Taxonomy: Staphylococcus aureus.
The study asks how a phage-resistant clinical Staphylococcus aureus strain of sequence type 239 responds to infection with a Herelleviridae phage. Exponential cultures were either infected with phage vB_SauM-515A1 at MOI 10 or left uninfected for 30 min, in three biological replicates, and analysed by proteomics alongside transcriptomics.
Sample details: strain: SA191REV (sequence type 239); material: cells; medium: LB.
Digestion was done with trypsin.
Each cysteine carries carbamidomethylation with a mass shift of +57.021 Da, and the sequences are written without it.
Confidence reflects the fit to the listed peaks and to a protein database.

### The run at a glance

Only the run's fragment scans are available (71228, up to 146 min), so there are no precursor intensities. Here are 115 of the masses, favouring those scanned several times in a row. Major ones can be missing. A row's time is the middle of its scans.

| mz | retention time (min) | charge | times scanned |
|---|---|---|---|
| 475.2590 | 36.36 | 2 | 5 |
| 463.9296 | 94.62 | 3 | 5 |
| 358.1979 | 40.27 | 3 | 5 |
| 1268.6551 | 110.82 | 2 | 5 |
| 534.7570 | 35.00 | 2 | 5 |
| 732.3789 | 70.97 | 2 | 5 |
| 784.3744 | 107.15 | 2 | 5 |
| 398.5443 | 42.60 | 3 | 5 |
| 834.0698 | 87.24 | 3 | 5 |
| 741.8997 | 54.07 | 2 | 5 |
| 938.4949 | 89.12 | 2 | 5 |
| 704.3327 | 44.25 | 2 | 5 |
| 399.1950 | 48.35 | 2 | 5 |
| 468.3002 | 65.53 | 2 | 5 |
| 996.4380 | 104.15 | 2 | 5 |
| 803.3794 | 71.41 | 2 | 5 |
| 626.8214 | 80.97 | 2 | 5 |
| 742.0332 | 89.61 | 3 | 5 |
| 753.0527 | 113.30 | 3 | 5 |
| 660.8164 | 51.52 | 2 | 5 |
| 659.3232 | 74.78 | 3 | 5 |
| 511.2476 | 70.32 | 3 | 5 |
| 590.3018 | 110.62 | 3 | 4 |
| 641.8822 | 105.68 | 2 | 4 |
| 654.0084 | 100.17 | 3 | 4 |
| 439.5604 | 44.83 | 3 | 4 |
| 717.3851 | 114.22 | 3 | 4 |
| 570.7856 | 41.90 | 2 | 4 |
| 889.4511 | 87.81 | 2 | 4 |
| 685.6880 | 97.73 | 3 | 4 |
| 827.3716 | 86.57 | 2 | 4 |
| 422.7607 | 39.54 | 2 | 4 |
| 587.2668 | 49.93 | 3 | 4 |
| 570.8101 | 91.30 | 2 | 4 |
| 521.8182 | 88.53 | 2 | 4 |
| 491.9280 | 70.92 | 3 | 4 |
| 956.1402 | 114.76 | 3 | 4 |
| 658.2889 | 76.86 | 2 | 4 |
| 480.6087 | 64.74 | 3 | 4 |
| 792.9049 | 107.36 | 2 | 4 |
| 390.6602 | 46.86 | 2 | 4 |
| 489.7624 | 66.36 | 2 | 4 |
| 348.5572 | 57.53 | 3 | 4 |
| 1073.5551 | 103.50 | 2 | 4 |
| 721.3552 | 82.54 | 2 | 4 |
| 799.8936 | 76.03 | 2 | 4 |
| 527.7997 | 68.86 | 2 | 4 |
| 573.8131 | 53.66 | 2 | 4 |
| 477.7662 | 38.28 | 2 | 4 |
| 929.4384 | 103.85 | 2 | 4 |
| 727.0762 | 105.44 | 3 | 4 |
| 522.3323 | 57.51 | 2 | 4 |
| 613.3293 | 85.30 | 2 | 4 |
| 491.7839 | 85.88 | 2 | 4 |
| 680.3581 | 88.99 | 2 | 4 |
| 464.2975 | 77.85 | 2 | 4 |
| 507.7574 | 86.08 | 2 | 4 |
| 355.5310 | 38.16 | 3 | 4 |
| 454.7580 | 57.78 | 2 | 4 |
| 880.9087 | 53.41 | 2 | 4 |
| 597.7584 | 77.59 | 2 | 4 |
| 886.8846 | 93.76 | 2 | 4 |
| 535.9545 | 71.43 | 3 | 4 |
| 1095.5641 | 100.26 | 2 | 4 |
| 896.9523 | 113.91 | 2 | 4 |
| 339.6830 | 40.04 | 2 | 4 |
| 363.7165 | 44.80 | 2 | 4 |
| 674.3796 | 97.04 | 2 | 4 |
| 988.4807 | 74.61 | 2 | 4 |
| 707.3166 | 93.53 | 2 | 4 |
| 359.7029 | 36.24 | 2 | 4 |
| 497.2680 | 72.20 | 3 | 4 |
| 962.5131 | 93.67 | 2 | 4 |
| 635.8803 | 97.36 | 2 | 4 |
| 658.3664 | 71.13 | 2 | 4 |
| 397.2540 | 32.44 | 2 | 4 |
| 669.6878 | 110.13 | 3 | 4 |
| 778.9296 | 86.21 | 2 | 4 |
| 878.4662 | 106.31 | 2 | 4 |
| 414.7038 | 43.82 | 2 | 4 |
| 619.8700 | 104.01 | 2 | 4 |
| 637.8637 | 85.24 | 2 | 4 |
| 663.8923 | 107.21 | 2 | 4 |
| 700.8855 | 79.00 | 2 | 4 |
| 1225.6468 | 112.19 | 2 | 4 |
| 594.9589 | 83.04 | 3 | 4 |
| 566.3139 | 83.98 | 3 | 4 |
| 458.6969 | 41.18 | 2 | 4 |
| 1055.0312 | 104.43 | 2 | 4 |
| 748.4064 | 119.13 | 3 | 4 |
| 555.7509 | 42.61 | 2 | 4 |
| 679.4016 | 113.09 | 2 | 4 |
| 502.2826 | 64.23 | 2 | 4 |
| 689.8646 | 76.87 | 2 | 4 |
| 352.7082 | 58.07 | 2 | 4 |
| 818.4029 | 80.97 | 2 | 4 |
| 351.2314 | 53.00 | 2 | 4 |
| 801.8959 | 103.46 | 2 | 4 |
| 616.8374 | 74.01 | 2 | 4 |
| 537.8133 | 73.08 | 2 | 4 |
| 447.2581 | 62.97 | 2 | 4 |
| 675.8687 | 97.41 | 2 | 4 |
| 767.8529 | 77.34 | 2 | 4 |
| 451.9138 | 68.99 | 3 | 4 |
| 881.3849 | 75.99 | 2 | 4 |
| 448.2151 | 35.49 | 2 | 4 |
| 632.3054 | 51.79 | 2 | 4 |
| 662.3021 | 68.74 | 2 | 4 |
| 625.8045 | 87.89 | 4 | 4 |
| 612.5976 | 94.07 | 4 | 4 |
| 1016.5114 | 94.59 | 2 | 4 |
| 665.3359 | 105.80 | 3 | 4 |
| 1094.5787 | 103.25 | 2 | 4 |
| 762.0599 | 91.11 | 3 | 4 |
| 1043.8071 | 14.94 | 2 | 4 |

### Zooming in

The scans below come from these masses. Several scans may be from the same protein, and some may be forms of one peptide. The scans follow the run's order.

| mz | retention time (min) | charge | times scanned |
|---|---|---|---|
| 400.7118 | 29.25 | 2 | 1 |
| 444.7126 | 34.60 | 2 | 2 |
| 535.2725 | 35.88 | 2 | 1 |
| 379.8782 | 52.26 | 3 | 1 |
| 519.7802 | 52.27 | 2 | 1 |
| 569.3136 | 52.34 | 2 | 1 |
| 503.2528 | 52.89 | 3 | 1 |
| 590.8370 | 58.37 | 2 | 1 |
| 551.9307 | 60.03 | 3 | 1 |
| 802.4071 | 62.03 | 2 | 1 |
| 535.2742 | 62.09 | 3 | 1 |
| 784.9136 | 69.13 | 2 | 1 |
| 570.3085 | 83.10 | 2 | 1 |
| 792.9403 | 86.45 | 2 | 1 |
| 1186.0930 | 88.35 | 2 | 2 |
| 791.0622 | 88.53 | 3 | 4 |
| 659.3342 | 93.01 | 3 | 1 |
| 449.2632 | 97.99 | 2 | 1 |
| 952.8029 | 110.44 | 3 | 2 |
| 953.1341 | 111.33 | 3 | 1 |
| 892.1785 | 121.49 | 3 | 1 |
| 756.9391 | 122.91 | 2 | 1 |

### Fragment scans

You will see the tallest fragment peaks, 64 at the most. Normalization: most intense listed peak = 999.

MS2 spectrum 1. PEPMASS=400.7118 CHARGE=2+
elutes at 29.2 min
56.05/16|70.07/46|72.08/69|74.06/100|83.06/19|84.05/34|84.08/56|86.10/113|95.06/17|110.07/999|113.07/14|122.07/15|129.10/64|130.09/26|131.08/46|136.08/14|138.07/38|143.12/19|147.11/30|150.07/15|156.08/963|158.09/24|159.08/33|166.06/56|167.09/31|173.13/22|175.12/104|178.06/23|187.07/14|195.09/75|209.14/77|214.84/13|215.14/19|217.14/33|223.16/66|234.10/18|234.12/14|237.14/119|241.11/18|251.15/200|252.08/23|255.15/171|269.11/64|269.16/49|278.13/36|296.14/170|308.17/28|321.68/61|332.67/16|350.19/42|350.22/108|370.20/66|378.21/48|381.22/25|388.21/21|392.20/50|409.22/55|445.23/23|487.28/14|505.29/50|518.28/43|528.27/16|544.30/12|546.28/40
Proposed sequence: TGHLHVH
Assignment confidence: 0.99
Marked peaks:
  156.08 y1+
  255.15 y2+
  392.20 y3+
  505.29 y4+
  321.68 y5++
  350.19 y6++
  159.08 b2+
  296.14 b3+
  409.22 b4+
  546.28 b5+
  138.07 y1-H2O+
  237.14 y2-H2O+
  487.28 y4-H2O+
  278.13 b3-H2O+
  528.27 b5-H2O+
  74.06 a1+
  131.08 a2+
  381.22 a4+
  518.28 a5+
  167.09 internal GH-CO
  195.09 internal GH
  223.16 internal HL-CO
  251.15 internal HL
  308.17 internal GHL
  350.22 internal LHV
  388.21 internal HLH
  445.23 internal GHLH
  72.08 Imm-V
  86.10 Imm-L/I
  110.07 Imm-H

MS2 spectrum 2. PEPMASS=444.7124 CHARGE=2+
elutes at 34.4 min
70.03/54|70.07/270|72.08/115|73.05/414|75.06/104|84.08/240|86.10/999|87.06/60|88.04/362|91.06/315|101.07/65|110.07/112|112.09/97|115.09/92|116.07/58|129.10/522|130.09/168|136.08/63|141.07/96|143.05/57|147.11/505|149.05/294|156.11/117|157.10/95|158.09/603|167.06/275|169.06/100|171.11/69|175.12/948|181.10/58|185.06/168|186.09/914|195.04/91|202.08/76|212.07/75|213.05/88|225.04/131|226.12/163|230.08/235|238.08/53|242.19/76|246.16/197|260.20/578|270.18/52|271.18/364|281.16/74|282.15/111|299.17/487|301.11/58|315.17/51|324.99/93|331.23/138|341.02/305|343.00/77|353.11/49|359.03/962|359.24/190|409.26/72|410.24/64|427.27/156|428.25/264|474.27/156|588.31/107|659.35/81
Proposed sequence: DNANDLAR
Assignment confidence: 0.99
Marked peaks:
  175.12 y1+
  246.16 y2+
  359.24 y3+
  474.27 y4+
  588.31 y5+
  659.35 y6+
  230.08 b2+
  301.11 b3+
  158.09 y1-NH3+
  212.07 b2-H2O+
  213.05 b2-NH3+
  88.04 a1+
  202.08 a2+
  86.10 Imm-L/I
  87.06 Imm-N
  112.09 Imm-R-NH3

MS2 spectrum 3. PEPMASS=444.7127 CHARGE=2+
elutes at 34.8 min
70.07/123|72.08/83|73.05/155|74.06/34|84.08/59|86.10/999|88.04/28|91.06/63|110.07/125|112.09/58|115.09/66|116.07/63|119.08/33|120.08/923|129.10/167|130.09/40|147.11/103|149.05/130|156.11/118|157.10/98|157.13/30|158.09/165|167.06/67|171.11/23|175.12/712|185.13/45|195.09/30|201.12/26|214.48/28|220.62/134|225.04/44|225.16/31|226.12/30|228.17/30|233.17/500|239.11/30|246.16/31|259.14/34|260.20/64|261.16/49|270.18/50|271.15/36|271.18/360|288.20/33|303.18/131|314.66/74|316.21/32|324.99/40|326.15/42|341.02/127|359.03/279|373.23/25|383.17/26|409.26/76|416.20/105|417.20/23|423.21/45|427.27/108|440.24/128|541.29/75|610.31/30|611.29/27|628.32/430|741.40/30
Proposed sequence: DNANDLAR
Assignment confidence: 0.75
Marked peaks:
  175.12 y1+
  246.16 y2+
  158.09 y1-NH3+
  88.04 a1+
  86.10 Imm-L/I
  112.09 Imm-R-NH3

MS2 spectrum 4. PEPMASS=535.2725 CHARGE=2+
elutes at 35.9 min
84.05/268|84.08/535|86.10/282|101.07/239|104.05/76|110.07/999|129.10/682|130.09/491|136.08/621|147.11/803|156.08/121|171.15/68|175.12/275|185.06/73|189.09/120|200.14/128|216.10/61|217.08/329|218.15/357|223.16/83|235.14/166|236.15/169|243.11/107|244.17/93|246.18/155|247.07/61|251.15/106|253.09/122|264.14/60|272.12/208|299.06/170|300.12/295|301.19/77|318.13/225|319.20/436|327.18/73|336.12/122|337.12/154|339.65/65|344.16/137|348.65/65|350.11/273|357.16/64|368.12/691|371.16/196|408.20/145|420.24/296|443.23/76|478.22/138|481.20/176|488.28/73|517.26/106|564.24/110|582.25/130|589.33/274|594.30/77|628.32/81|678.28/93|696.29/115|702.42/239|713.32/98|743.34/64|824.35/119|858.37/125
Proposed sequence: DDHLTNQVK
Assignment confidence: 0.90
Marked peaks:
  147.11 y1+
  246.18 y2+
  488.28 y4+
  589.33 y5+
  702.42 y6+
  420.24 y7++
  368.12 b3+
  481.20 b4+
  582.25 b5+
  696.29 b6+
  348.65 b6++
  824.35 b7+
  129.10 y1-H2O+
  130.09 y1-NH3+
  350.11 b3-H2O+
  564.24 b5-H2O+
  678.28 b6-H2O+
  339.65 b6-H2O++
  216.10 internal TN
  223.16 internal HL-CO
  243.11 internal NQ
  251.15 internal HL
  253.09 internal DH
  344.16 internal TNQ
  84.05 Imm-Q-NH3
  84.08 Imm-K-NH3
  86.10 Imm-L/I
  101.07 Imm-Q
  110.07 Imm-H

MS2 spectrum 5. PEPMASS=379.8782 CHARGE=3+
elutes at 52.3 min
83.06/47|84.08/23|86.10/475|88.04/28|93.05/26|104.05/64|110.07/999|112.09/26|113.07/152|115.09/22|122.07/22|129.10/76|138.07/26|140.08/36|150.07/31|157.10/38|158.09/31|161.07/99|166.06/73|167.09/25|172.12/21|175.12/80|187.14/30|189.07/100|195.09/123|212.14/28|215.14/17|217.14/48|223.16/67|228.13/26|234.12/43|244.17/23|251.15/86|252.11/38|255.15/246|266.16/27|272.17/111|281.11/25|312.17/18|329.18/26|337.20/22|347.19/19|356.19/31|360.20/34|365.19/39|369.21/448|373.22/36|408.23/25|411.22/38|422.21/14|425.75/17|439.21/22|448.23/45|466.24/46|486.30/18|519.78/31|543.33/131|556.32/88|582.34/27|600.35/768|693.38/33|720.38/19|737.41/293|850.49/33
Proposed sequence: VGMIHGGLTPR
Assignment confidence: 0.99
Marked peaks:
  175.12 y1+
  272.17 y2+
  373.22 y3+
  486.30 y4+
  543.33 y5+
  600.35 y6+
  737.41 y7+
  369.21 y7++
  850.49 y8+
  425.75 y8++
  519.78 y10++
  157.10 b2+
  158.09 y1-NH3+
  255.15 y2-NH3+
  356.19 y3-NH3+
  582.34 y6-H2O+
  720.38 y7-NH3+
  360.20 y7-H2O++
  129.10 a2+
  161.07 internal GM-CO
  167.09 internal HG-CO
  187.14 internal LT-CO
  189.07 internal GM
  195.09 internal HG
  215.14 internal LT
  223.16 internal IH-CO
  228.13 internal GGL
  251.15 internal IH
  252.11 internal HGG
  329.18 internal GGLT
  365.19 internal IHGG
  439.21 internal GMIH
  86.10 Imm-L/I
  104.05 Imm-M
  110.07 Imm-H
  112.09 Imm-R-NH3

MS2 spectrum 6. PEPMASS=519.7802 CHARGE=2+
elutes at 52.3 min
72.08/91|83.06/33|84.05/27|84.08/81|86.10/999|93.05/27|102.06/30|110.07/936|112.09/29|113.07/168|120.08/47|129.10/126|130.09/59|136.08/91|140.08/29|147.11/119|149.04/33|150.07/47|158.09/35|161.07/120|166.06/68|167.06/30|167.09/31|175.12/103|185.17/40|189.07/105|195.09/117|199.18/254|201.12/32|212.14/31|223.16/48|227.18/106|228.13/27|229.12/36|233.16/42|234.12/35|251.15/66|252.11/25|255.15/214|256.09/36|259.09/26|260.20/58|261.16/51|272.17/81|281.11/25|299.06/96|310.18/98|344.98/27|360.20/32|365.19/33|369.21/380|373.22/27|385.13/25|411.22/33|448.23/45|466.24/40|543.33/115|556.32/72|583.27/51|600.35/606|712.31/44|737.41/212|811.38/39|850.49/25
Compared with scan 5, the neutral mass is about 99.07 Da lighter. Shared peaks include that scan's y1+, y2+, y3+, y5+, y6+, y7+, y7++ and y8+.
Proposed sequence: GMIHGGLTPR
Assignment confidence: 0.99
Marked peaks:
  175.12 y1+
  272.17 y2+
  373.22 y3+
  543.33 y5+
  600.35 y6+
  737.41 y7+
  369.21 y7++
  850.49 y8+
  189.07 b2+
  158.09 y1-NH3+
  255.15 y2-NH3+
  360.20 y7-H2O++
  161.07 a2+
  167.09 internal HG-CO
  195.09 internal HG
  223.16 internal IH-CO
  228.13 internal GGL
  251.15 internal IH
  252.11 internal HGG
  365.19 internal IHGG
  86.10 Imm-L/I
  110.07 Imm-H
  112.09 Imm-R-NH3

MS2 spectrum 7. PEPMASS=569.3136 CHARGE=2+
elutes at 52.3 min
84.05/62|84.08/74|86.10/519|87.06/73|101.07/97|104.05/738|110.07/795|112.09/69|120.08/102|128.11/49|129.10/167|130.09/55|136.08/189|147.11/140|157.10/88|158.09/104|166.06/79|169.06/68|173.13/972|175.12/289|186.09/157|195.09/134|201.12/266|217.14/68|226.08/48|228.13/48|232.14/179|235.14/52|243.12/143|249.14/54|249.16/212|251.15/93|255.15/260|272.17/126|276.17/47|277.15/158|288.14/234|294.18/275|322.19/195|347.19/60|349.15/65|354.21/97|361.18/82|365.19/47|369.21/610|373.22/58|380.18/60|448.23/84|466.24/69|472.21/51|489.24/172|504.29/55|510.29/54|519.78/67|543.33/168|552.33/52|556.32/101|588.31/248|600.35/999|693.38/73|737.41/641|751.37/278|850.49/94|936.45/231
The same neutral mass as scan 5, in a different charge state and at about the same time. Shared peaks include scan 5's y2+, y3+, y5+, y6+, y7+, y7++, y8+ and y10++.
Proposed sequence: VGMIHGGLTPR
Assignment confidence: 0.99
Marked peaks:
  175.12 y1+
  272.17 y2+
  373.22 y3+
  543.33 y5+
  600.35 y6+
  737.41 y7+
  369.21 y7++
  850.49 y8+
  519.78 y10++
  157.10 b2+
  288.14 b3+
  158.09 y1-NH3+
  255.15 y2-NH3+
  129.10 a2+
  195.09 internal HG
  228.13 internal GGL
  251.15 internal IH
  365.19 internal IHGG
  86.10 Imm-L/I
  104.05 Imm-M
  110.07 Imm-H
  112.09 Imm-R-NH3

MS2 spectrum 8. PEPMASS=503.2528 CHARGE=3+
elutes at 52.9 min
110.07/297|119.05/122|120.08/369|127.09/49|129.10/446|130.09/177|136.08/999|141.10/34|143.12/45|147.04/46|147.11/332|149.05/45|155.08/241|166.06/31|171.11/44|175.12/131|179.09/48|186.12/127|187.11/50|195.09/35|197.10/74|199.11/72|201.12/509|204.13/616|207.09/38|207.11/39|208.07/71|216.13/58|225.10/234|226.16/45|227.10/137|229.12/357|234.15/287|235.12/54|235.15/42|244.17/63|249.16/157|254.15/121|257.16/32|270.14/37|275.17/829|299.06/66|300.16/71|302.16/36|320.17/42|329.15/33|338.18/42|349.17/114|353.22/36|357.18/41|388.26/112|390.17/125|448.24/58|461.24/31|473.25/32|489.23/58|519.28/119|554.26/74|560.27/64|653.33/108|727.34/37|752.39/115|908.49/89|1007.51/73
Proposed sequence: YLSHPEYVAVDSK
Assignment confidence: 0.99
Marked peaks:
  147.11 y1+
  234.15 y2+
  349.17 y3+
  448.24 y4+
  519.28 y5+
  1007.51 y9+
  727.34 b6+
  129.10 y1-H2O+
  130.09 y1-NH3+
  216.13 y2-H2O+
  249.16 a2+
  320.17 internal LSH-H2O
  338.18 internal LSH
  390.17 internal PEY
  489.23 internal PEYV
  560.27 internal PEYVA
  110.07 Imm-H
  136.08 Imm-Y

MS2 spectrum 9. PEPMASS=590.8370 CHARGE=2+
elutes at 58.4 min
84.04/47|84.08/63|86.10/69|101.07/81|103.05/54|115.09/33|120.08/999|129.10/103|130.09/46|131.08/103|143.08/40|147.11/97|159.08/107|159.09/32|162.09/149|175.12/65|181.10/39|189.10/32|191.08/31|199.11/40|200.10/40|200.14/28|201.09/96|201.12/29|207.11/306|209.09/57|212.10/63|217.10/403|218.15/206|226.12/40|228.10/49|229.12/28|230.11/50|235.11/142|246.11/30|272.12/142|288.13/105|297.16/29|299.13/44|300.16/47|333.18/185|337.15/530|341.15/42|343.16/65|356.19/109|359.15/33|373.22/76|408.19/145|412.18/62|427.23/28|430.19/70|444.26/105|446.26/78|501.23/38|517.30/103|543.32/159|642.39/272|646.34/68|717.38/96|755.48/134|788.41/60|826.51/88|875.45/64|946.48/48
Proposed sequence: EPQAIVVAPTR
Assignment confidence: 0.99
Marked peaks:
  175.12 y1+
  373.22 y3+
  444.26 y4+
  543.32 y5+
  642.39 y6+
  755.48 y7+
  826.51 y8+
  356.19 y3-NH3+
  427.23 y4-NH3+
  209.09 b2-H2O+
  337.15 b3-H2O+
  408.19 b4-H2O+
  199.11 a2+
  297.16 internal PQA
  84.04 Imm-E-H2O
  86.10 Imm-L/I
  101.07 Imm-Q
Likely also present: FSASAAEAIDAK, 2+, precursor 590.80. Ions: y1+ 147.11, y2+ 218.15, b2+ 235.11, y3+ 333.18, y4+ 446.26, y5+ 517.30, y6+ 646.34, y7+ 717.38, y8+ 788.41, y9+ 875.45, y10+ 946.48

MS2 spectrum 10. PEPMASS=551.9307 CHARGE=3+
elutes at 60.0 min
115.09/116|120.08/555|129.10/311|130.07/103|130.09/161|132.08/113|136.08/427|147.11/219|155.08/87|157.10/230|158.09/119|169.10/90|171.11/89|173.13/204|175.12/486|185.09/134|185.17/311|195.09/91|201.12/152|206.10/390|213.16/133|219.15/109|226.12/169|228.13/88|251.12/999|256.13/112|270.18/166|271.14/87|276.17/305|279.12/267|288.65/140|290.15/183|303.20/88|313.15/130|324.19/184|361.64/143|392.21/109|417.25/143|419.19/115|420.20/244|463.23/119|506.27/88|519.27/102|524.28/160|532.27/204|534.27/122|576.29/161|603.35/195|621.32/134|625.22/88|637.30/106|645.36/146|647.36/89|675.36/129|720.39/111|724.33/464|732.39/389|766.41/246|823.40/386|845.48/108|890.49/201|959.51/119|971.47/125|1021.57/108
Proposed sequence: SPDEEHNISLIEDR
Assignment confidence: 0.99
Marked peaks:
  175.12 y1+
  290.15 y2+
  419.19 y3+
  532.27 y4+
  645.36 y5+
  732.39 y6+
  845.48 y7+
  959.51 y8+
  185.09 b2+
  158.09 y1-NH3+
  157.10 a2+

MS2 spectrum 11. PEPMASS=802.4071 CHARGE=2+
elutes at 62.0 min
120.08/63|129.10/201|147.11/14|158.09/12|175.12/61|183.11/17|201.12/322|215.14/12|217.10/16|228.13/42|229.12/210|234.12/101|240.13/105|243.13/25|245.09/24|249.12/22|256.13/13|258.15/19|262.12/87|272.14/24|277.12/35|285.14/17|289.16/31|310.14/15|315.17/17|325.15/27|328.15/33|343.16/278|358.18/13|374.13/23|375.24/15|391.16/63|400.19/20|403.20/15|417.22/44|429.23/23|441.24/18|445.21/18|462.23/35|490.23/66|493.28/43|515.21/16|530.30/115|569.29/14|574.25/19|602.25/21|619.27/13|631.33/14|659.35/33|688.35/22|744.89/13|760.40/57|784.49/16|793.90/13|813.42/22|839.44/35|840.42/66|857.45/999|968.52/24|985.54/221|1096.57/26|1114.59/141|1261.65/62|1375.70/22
Proposed sequence: DLNFEKPTEIQNR
Assignment confidence: 0.99
Marked peaks:
  175.12 y1+
  289.16 y2+
  417.22 y3+
  530.30 y4+
  659.35 y5+
  760.40 y6+
  857.45 y7+
  429.23 y7++
  985.54 y8+
  493.28 y8++
  1114.59 y9+
  1261.65 y10+
  631.33 y10++
  1375.70 y11+
  688.35 y11++
  744.89 y12++
  229.12 b2+
  343.16 b3+
  490.23 b4+
  619.27 b5+
  158.09 y1-NH3+
  272.14 y2-NH3+
  400.19 y3-NH3+
  839.44 y7-H2O+
  840.42 y7-NH3+
  968.52 y8-NH3+
  1096.57 y9-H2O+
  325.15 b3-H2O+
  602.25 b5-NH3+
  201.12 a2+
  315.17 a3+
  462.23 a4+
  793.90 precursor-NH3++
  215.14 internal EI-CO
  228.13 internal LN
  234.12 internal NF-CO
  240.13 internal EK-H2O
  243.13 internal EI
  249.12 internal FE-CO
  258.15 internal EK
  262.12 internal NF
  277.12 internal FE
  310.14 internal PTE-H2O
  328.15 internal PTE
  391.16 internal NFE
  441.24 internal PTEI
  569.29 internal PTEIQ
  120.08 Imm-F

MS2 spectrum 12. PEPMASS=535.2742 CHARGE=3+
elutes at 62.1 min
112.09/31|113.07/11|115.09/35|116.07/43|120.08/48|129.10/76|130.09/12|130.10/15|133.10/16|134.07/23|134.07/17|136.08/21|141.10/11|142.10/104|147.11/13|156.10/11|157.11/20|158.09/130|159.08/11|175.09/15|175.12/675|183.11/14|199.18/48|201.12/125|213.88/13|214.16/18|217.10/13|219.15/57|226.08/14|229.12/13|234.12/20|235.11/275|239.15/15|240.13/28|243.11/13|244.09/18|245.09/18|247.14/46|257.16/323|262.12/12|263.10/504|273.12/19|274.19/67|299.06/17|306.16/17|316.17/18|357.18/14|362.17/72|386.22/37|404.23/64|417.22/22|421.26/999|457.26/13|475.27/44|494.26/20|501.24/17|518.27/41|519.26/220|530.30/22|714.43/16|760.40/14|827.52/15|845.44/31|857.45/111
Same neutral mass as scan 11, at another charge and at about the same time. Shared peaks include that scan's b2+, y1+, y3+, y4+, y6+ and y7+.
Proposed sequence: DLNFEKPTEIQNR
Assignment confidence: 0.99
Marked peaks:
  175.12 y1+
  417.22 y3+
  530.30 y4+
  760.40 y6+
  857.45 y7+
  229.12 b2+
  157.11 y1-H2O+
  158.09 y1-NH3+
  201.12 a2+
  519.26 internal NFEK
  112.09 Imm-R-NH3
  120.08 Imm-F

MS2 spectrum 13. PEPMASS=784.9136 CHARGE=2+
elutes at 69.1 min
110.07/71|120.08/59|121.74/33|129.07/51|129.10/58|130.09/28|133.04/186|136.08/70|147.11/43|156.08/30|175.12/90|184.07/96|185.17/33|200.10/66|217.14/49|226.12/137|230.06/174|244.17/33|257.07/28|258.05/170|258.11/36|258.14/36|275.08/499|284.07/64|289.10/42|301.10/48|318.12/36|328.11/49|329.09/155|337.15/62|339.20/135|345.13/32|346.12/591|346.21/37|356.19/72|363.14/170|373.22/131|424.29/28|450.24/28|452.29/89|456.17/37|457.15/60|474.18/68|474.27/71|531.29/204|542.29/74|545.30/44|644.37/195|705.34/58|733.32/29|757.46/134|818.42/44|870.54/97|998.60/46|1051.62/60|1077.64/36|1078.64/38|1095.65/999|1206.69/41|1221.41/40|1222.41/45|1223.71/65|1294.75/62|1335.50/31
Proposed sequence: CNAQPQLIIGTPTR
Assignment confidence: 0.99
Marked peaks:
  175.12 y1+
  373.22 y3+
  474.27 y4+
  531.29 y5+
  644.37 y6+
  757.46 y7+
  870.54 y8+
  998.60 y9+
  1095.65 y10+
  1223.71 y11+
  1294.75 y12+
  275.08 b2+
  346.12 b3+
  474.18 b4+
  356.19 y3-NH3+
  1077.64 y10-H2O+
  1078.64 y10-NH3+
  1206.69 y11-NH3+
  257.07 b2-H2O+
  258.05 b2-NH3+
  328.11 b3-H2O+
  329.09 b3-NH3+
  456.17 b4-H2O+
  457.15 b4-NH3+
  133.04 a1+
  318.12 a3+
  200.10 internal AQ
  226.12 internal QP
  339.20 internal PQL
  452.29 internal PQLI

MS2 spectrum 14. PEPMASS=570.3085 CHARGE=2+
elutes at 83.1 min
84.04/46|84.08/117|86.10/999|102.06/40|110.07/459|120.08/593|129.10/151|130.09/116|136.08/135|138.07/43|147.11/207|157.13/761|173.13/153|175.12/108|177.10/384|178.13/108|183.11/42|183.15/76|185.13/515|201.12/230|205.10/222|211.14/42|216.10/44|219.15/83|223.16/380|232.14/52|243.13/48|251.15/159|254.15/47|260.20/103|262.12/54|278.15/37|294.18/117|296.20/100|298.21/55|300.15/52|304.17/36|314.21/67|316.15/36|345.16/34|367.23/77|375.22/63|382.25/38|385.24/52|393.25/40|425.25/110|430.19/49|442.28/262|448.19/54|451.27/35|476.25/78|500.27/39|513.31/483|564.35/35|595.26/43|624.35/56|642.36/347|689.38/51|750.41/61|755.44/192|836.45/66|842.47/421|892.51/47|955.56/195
Proposed sequence: GFVFNTVDIK
Assignment confidence: 0.99
Marked peaks:
  147.11 y1+
  260.20 y2+
  375.22 y3+
  689.38 y6+
  836.45 y7+
  205.10 b2+
  304.17 b3+
  129.10 y1-H2O+
  130.09 y1-NH3+
  177.10 a2+
  316.15 internal TVD
  430.19 internal NTVD
  84.08 Imm-K-NH3
  86.10 Imm-L/I
  120.08 Imm-F
Likely also present: AILSLEAPIGR, 2+, precursor 570.34. Ions: y1+ 175.12, b2+ 185.13, y2+ 232.14, b3+ 298.21, b4+ 385.24, y4+ 442.28, y5+ 513.31, y6+ 642.36, y7+ 755.44, y8+ 842.47, y9+ 955.56

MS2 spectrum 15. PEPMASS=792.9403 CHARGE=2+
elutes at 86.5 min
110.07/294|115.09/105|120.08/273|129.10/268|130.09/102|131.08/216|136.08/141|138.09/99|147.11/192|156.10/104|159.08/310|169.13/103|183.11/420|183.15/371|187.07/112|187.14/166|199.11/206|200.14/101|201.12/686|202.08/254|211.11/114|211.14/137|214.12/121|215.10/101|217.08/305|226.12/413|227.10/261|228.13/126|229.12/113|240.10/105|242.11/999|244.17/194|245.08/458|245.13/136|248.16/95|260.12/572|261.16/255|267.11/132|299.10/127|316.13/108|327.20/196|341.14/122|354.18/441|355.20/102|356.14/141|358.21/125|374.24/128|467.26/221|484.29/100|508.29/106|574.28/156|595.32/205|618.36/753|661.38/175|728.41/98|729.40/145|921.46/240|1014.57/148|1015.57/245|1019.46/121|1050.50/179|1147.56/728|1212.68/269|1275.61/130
Proposed sequence: SATIPQQLQPFLNK
Assignment confidence: 0.99
Marked peaks:
  147.11 y1+
  261.16 y2+
  374.24 y3+
  618.36 y5+
  1212.68 y10+
  159.08 b2+
  260.12 b3+
  129.10 y1-H2O+
  130.09 y1-NH3+
  729.40 y6-NH3+
  242.11 b3-H2O+
  355.20 b4-H2O+
  131.08 a2+
  354.18 internal PQQ
  358.21 internal PFL
  467.26 internal IPQQ
  595.32 internal PQQLQ
  120.08 Imm-F

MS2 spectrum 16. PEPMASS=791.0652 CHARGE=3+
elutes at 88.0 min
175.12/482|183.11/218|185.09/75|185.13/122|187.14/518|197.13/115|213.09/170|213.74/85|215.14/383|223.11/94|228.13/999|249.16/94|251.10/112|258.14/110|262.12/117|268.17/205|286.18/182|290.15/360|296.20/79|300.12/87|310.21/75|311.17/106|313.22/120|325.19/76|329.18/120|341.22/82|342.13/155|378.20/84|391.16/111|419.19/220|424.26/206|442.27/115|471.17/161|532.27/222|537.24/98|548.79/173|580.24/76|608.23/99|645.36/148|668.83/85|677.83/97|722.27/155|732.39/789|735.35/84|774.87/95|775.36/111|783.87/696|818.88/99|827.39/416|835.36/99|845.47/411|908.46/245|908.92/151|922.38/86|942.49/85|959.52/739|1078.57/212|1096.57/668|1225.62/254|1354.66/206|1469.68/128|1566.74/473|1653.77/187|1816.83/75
Against scan 10, this peptide measures about 717.40 Da heavier. The peaks in common include that scan's y1+, y2+, y3+, y4+, y5+, y6+, y7+ and y8+.
Proposed sequence: GVAITLYSPDEEHNISLIEDR
Assignment confidence: 0.99
Marked peaks:
  175.12 y1+
  290.15 y2+
  419.19 y3+
  532.27 y4+
  645.36 y5+
  732.39 y6+
  845.47 y7+
  959.52 y8+
  1096.57 y9+
  548.79 y9++
  1225.62 y10+
  1354.66 y11+
  677.83 y11++
  1469.68 y12+
  735.35 y12++
  1566.74 y13+
  783.87 y13++
  1653.77 y14+
  827.39 y14++
  1816.83 y15+
  908.92 y15++
  228.13 b3+
  341.22 b4+
  442.27 b5+
  942.49 y8-NH3+
  1078.57 y9-H2O+
  668.83 y11-H2O++
  774.87 y13-H2O++
  775.36 y13-NH3++
  424.26 b5-H2O+
  313.22 a4+
  185.09 internal SP
  185.13 internal AI
  187.14 internal IT-CO
  197.13 internal IT-H2O
  213.09 internal PD
  215.14 internal IT
  223.11 internal YS-CO
  251.10 internal YS
  268.17 internal AIT-H2O
  286.18 internal AIT
  300.12 internal SPD
  342.13 internal PDE
  378.20 internal TLY
  471.17 internal PDEE
  608.23 internal PDEEH
  722.27 internal PDEEHN

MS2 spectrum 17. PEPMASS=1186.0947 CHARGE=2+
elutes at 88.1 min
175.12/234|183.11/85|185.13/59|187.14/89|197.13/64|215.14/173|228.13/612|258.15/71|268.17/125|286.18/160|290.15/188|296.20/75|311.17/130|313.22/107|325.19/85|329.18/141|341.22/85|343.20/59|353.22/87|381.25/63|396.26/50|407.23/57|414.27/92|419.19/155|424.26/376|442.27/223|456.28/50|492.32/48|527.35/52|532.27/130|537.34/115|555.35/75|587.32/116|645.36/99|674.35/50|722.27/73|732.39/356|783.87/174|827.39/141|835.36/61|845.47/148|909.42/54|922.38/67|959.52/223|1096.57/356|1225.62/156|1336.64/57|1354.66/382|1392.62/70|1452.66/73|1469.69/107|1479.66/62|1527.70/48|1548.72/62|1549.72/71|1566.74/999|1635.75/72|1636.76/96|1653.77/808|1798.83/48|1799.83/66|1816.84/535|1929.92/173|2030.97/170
The same neutral mass as scan 16, in a different charge state and at about the same time. Recurring here: that scan's y10+, y11+, y12+, y13+, y13++, y14+, y14++ and y15+.
Proposed sequence: GVAITLYSPDEEHNISLIEDR
Assignment confidence: 0.99
Marked peaks:
  175.12 y1+
  290.15 y2+
  419.19 y3+
  532.27 y4+
  645.36 y5+
  732.39 y6+
  845.47 y7+
  959.52 y8+
  1096.57 y9+
  1225.62 y10+
  1354.66 y11+
  1469.69 y12+
  1566.74 y13+
  783.87 y13++
  1653.77 y14+
  827.39 y14++
  1816.84 y15+
  1929.92 y16+
  2030.97 y17+
  228.13 b3+
  341.22 b4+
  442.27 b5+
  555.35 b6+
  1336.64 y11-H2O+
  1452.66 y12-NH3+
  1548.72 y13-H2O+
  1549.72 y13-NH3+
  1635.75 y14-H2O+
  1798.83 y15-H2O+
  424.26 b5-H2O+
  537.34 b6-H2O+
  313.22 a4+
  414.27 a5+
  527.35 a6+
  185.13 internal AI
  187.14 internal IT-CO
  197.13 internal IT-H2O
  215.14 internal IT
  268.17 internal AIT-H2O
  286.18 internal AIT
  722.27 internal PDEEHN
  1636.76 y14-H2O+ isotope
  1799.83 y15-H2O+ isotope

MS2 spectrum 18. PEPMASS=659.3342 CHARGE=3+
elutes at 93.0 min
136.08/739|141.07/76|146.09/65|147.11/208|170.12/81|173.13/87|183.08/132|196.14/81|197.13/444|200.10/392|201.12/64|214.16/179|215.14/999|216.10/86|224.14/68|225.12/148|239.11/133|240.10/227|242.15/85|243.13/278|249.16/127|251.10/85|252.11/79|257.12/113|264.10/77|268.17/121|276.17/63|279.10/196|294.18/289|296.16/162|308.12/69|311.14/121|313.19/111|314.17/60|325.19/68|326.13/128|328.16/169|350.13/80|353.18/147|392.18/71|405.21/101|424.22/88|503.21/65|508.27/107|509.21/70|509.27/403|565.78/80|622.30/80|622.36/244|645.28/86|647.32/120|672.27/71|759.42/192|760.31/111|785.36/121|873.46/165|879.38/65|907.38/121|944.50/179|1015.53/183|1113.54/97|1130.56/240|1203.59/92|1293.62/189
Proposed sequence: ELAQQLYDAANHLSQFK
Assignment confidence: 0.99
Marked peaks:
  147.11 y1+
  294.18 y2+
  509.27 y4+
  622.36 y5+
  759.42 y6+
  873.46 y7+
  944.50 y8+
  1015.53 y9+
  508.27 y9++
  1130.56 y10+
  565.78 y10++
  1293.62 y11+
  647.32 y11++
  243.13 b2+
  314.17 b3+
  276.17 y2-H2O+
  405.21 y3-NH3+
  1113.54 y10-NH3+
  225.12 b2-H2O+
  296.16 b3-H2O+
  424.22 b4-H2O+
  215.14 a2+
  173.13 internal LS-CO
  200.10 internal AQ
  201.12 internal LS
  214.16 internal QL-CO
  216.10 internal SQ
  242.15 internal QL
  251.10 internal YD-CO
  252.11 internal NH
  257.12 internal QQ
  279.10 internal YD
  313.19 internal LAQ
  328.16 internal AQQ
  350.13 internal YDA
  392.18 internal LYD
  136.08 Imm-Y

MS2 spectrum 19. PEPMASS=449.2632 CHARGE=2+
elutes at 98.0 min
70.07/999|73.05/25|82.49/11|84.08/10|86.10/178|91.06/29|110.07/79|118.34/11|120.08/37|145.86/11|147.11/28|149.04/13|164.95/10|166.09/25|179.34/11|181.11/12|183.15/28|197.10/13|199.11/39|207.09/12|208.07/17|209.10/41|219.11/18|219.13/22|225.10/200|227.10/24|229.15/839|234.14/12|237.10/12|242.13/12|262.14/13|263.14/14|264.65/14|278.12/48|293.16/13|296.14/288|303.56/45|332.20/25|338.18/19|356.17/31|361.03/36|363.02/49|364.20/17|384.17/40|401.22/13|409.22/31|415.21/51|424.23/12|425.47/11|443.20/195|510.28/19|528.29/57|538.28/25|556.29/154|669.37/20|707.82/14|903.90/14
Proposed sequence: SHAFLLPL
Assignment confidence: 0.95
Marked peaks:
  229.15 y2+
  225.10 b2+
  296.14 b3+
  443.20 b4+
  556.29 b5+
  669.37 b6+
  207.09 b2-H2O+
  278.12 b3-H2O+
  538.28 b5-H2O+
  197.10 a2+
  415.21 a4+
  528.29 a5+
  181.11 internal HA-CO
  209.10 internal HA
  219.11 internal AF
  332.20 internal AFL
  356.17 internal HAF
  70.07 Imm-P
  86.10 Imm-L/I
  110.07 Imm-H
  120.08 Imm-F

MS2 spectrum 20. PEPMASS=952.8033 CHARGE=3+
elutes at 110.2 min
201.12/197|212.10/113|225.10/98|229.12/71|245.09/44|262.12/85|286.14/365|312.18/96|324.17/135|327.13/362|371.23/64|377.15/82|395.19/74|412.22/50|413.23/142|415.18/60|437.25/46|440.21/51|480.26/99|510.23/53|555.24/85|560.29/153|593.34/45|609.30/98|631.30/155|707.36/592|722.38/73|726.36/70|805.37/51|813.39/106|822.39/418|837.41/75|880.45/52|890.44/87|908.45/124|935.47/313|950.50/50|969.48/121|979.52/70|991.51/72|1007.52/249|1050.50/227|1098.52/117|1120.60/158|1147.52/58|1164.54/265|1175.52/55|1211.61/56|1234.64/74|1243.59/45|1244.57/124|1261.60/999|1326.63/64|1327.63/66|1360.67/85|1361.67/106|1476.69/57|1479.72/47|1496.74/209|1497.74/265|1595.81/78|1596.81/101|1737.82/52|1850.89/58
Proposed sequence: GIDIEGVSHVINFDVPNDIDFFTHR
Assignment confidence: 0.99
Marked peaks:
  312.18 y2+
  413.23 y3+
  560.29 y4+
  707.36 y5+
  822.39 y6+
  935.47 y7+
  1050.50 y8+
  1164.54 y9+
  1261.60 y10+
  631.30 y10++
  1360.67 y11+
  286.14 b3+
  908.45 b9+
  1007.52 b10+
  1120.60 b11+
  1234.64 b12+
  1496.74 b14+
  1595.81 b15+
  805.37 y6-NH3+
  1147.52 y9-NH3+
  1243.59 y10-H2O+
  1244.57 y10-NH3+
  890.44 b9-H2O+
  1479.72 b14-NH3+
  880.45 a9+
  979.52 a10+
  201.12 internal ID-CO
  212.10 internal PN
  225.10 internal SH
  229.12 internal ID
  262.12 internal NF
  324.17 internal VSH
  327.13 internal PND
  377.15 internal NFD
  415.18 internal DIEG
  437.25 internal SHVI
  440.21 internal PNDI
  555.24 internal PNDID
  1361.67 y11+ isotope
  1497.74 b14+ isotope
  1596.81 b15+ isotope

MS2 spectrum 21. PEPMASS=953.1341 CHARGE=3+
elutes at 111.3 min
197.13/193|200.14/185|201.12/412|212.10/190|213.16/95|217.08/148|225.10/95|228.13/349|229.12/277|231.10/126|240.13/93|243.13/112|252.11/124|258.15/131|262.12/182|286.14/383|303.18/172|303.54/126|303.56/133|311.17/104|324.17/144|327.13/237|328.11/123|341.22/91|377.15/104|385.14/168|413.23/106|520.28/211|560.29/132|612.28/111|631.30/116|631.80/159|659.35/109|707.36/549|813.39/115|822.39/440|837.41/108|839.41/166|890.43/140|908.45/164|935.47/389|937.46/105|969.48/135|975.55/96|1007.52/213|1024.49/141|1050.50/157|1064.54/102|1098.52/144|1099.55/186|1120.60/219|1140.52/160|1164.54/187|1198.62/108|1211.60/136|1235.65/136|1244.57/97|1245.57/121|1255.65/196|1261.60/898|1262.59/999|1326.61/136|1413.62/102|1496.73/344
Proposed sequence: GIDIEGVSHVINFDVPNDIDFFTHR selected as M+1
Assignment confidence: 0.80
Also possible: GIDIEGVSHVIN[+0.9840]FDVPNDIDFFTHR (0.05)
Marked peaks, assuming the first:
  413.23 y3+
  560.29 y4+
  707.36 y5+
  822.39 y6+
  935.47 y7+
  1050.50 y8+
  1164.54 y9+
  1261.60 y10+
  631.30 y10++
  286.14 b3+
  908.45 b9+
  1007.52 b10+
  1120.60 b11+
  1496.73 b14+
  1244.57 y10-NH3+
  890.43 b9-H2O+
  258.15 a3+
  311.17 internal VPN
  324.17 internal VSH
  327.13 internal PND
  377.15 internal NFD
  631.80 y10++ isotope
  1245.57 y10-NH3+ isotope
  1262.59 y10+ isotope

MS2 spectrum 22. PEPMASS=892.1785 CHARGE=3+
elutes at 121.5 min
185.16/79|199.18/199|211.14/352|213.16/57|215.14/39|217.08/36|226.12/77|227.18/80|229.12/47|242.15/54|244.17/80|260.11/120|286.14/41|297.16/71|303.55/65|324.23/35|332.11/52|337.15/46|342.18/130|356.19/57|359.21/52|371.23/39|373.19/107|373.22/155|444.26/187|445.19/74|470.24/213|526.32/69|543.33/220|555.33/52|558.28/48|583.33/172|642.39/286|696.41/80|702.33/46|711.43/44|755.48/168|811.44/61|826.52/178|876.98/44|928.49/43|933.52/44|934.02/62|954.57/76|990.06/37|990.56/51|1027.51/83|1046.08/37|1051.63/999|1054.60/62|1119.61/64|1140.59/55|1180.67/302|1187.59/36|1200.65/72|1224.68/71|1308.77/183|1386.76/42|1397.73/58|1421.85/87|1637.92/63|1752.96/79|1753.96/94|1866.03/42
Relative to scan 9, this peptide measures about 1493.85 Da heavier. The peaks in common include that scan's y3+, y4+, y5+, y6+, y7+ and y8+.
Proposed sequence: LLPLMQLIDSEIKEPQAIVVAPTR
Assignment confidence: 0.99
Marked peaks:
  373.22 y3+
  444.26 y4+
  543.33 y5+
  642.39 y6+
  755.48 y7+
  826.52 y8+
  954.57 y9+
  1051.63 y10+
  526.32 y10++
  1180.67 y11+
  1308.77 y12+
  1421.85 y13+
  711.43 y13++
  1637.92 y15+
  1752.96 y16+
  876.98 y16++
  1866.03 y17+
  933.52 y17++
  990.06 y18++
  1119.61 y20++
  1224.68 y22++
  227.18 b2+
  324.23 b3+
  696.41 b6+
  356.19 y3-NH3+
  199.18 a2+
  185.16 internal IV-CO
  211.14 internal LP
  213.16 internal IV
  217.08 internal SE
  226.12 internal PQ
  229.12 internal ID
  242.15 internal QL
  260.11 internal MQ
  297.16 internal PQA
  332.11 internal DSE
  342.18 internal PLM
  371.23 internal EIK
  373.19 internal LMQ
  445.19 internal IDSE
  470.24 internal PLMQ
  583.33 internal PLMQL
  934.02 y17++ isotope
  990.56 y18++ isotope
  1753.96 y16+ isotope

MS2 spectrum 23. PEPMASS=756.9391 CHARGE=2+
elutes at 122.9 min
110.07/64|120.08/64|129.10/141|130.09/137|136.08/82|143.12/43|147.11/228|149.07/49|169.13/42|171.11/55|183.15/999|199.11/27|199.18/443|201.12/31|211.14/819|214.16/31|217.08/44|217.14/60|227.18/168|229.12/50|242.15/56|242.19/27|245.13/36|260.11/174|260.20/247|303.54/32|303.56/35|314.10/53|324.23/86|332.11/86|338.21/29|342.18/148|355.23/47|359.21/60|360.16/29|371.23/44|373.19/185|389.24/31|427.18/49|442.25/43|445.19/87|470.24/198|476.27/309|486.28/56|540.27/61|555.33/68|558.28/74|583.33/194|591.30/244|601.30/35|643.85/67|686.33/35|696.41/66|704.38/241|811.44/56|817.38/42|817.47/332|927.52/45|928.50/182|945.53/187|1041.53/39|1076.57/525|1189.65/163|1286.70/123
Against scan 22, this peptide measures about 1161.65 Da lighter. Recurring here: scan 22's b2+, b3+ and b6+. Shifted by that mass: scan 22's y12+ to 147.11 (y1+ here), y13+ to 260.20 (y2+ here), y15+ to 476.27 (y4+ here), y16+ to 591.30 (y5+ here), y17+ to 704.38 (y6+ here).
Proposed sequence: LLPLMQLIDSEIK
Assignment confidence: 0.99
Marked peaks:
  147.11 y1+
  260.20 y2+
  389.24 y3+
  476.27 y4+
  591.30 y5+
  704.38 y6+
  817.47 y7+
  945.53 y8+
  1076.57 y9+
  1189.65 y10+
  1286.70 y11+
  643.85 y11++
  227.18 b2+
  324.23 b3+
  696.41 b6+
  129.10 y1-H2O+
  130.09 y1-NH3+
  242.19 y2-H2O+
  371.23 y3-H2O+
  927.52 y8-H2O+
  928.50 y8-NH3+
  199.18 a2+
  183.15 internal LP-CO
  201.12 internal ID-CO
  211.14 internal LP
  214.16 internal QL-CO
  217.08 internal SE
  217.14 internal LM-CO
  229.12 internal ID
  242.15 internal QL
  245.13 internal LM
  260.11 internal MQ
  314.10 internal DSE-H2O
  332.11 internal DSE
  342.18 internal PLM
  355.23 internal QLI
  373.19 internal LMQ
  445.19 internal IDSE
  470.24 internal PLMQ
  486.28 internal LMQL
  583.33 internal PLMQL

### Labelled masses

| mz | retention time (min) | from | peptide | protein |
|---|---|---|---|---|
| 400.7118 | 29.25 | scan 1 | TGHLHVH | cshB |
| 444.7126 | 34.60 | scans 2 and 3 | DNANDLAR | cshB |
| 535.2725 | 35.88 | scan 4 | DDHLTNQVK | cshB |
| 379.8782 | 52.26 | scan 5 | VGMIHGGLTPR | cshB |
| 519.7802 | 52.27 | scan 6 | GMIHGGLTPR | cshB |
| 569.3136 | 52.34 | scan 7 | VGMIHGGLTPR | cshB |
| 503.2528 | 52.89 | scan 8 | YLSHPEYVAVDSK | cshB |
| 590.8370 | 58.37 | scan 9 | EPQAIVVAPTR | cshB |
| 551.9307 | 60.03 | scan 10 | SPDEEHNISLIEDR | cshB |
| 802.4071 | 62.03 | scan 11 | DLNFEKPTEIQNR | cshB |
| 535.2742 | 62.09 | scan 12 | DLNFEKPTEIQNR | cshB |
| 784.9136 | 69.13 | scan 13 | CNAQPQLIIGTPTR | cshB |
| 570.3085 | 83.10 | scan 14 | GFVFNTVDIK | cshB |
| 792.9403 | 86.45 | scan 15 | SATIPQQLQPFLNK | cshB |
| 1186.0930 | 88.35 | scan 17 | GVAITLYSPDEEHNISLIEDR | cshB |
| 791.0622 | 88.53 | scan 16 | GVAITLYSPDEEHNISLIEDR | cshB |
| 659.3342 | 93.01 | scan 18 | ELAQQLYDAANHLSQFK | cshB |
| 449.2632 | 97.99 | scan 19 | SHAFLLPL | cshB |
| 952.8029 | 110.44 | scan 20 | GIDIEGVSHVINFDVPNDIDFFTHR | cshB |
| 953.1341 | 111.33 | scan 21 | GIDIEGVSHVINFDVPNDIDFFTHR selected as M+1 (modification uncertain) | cshB |
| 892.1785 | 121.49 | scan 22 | LLPLMQLIDSEIKEPQAIVVAPTR | cshB |
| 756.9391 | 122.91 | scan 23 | LLPLMQLIDSEIK | cshB |

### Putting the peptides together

- Scans 1, 2, 4, 5, 6, 7, 8, 9, 10, 11, 12, 13, 14, 15, 16, 17, 18, 19, 20, 21, 22 and 23: 18 peptides of DEAD-box ATP-dependent RNA helicase CshB (cshB, A0A6G4Q2H8). These scans cover residues 21-33, 55-99, 120-133, 140-146, 185-211, 254-261, 270-280, 306-330, 341-371 and 391-399 of its 448 residues. Scan 3 may belong here too.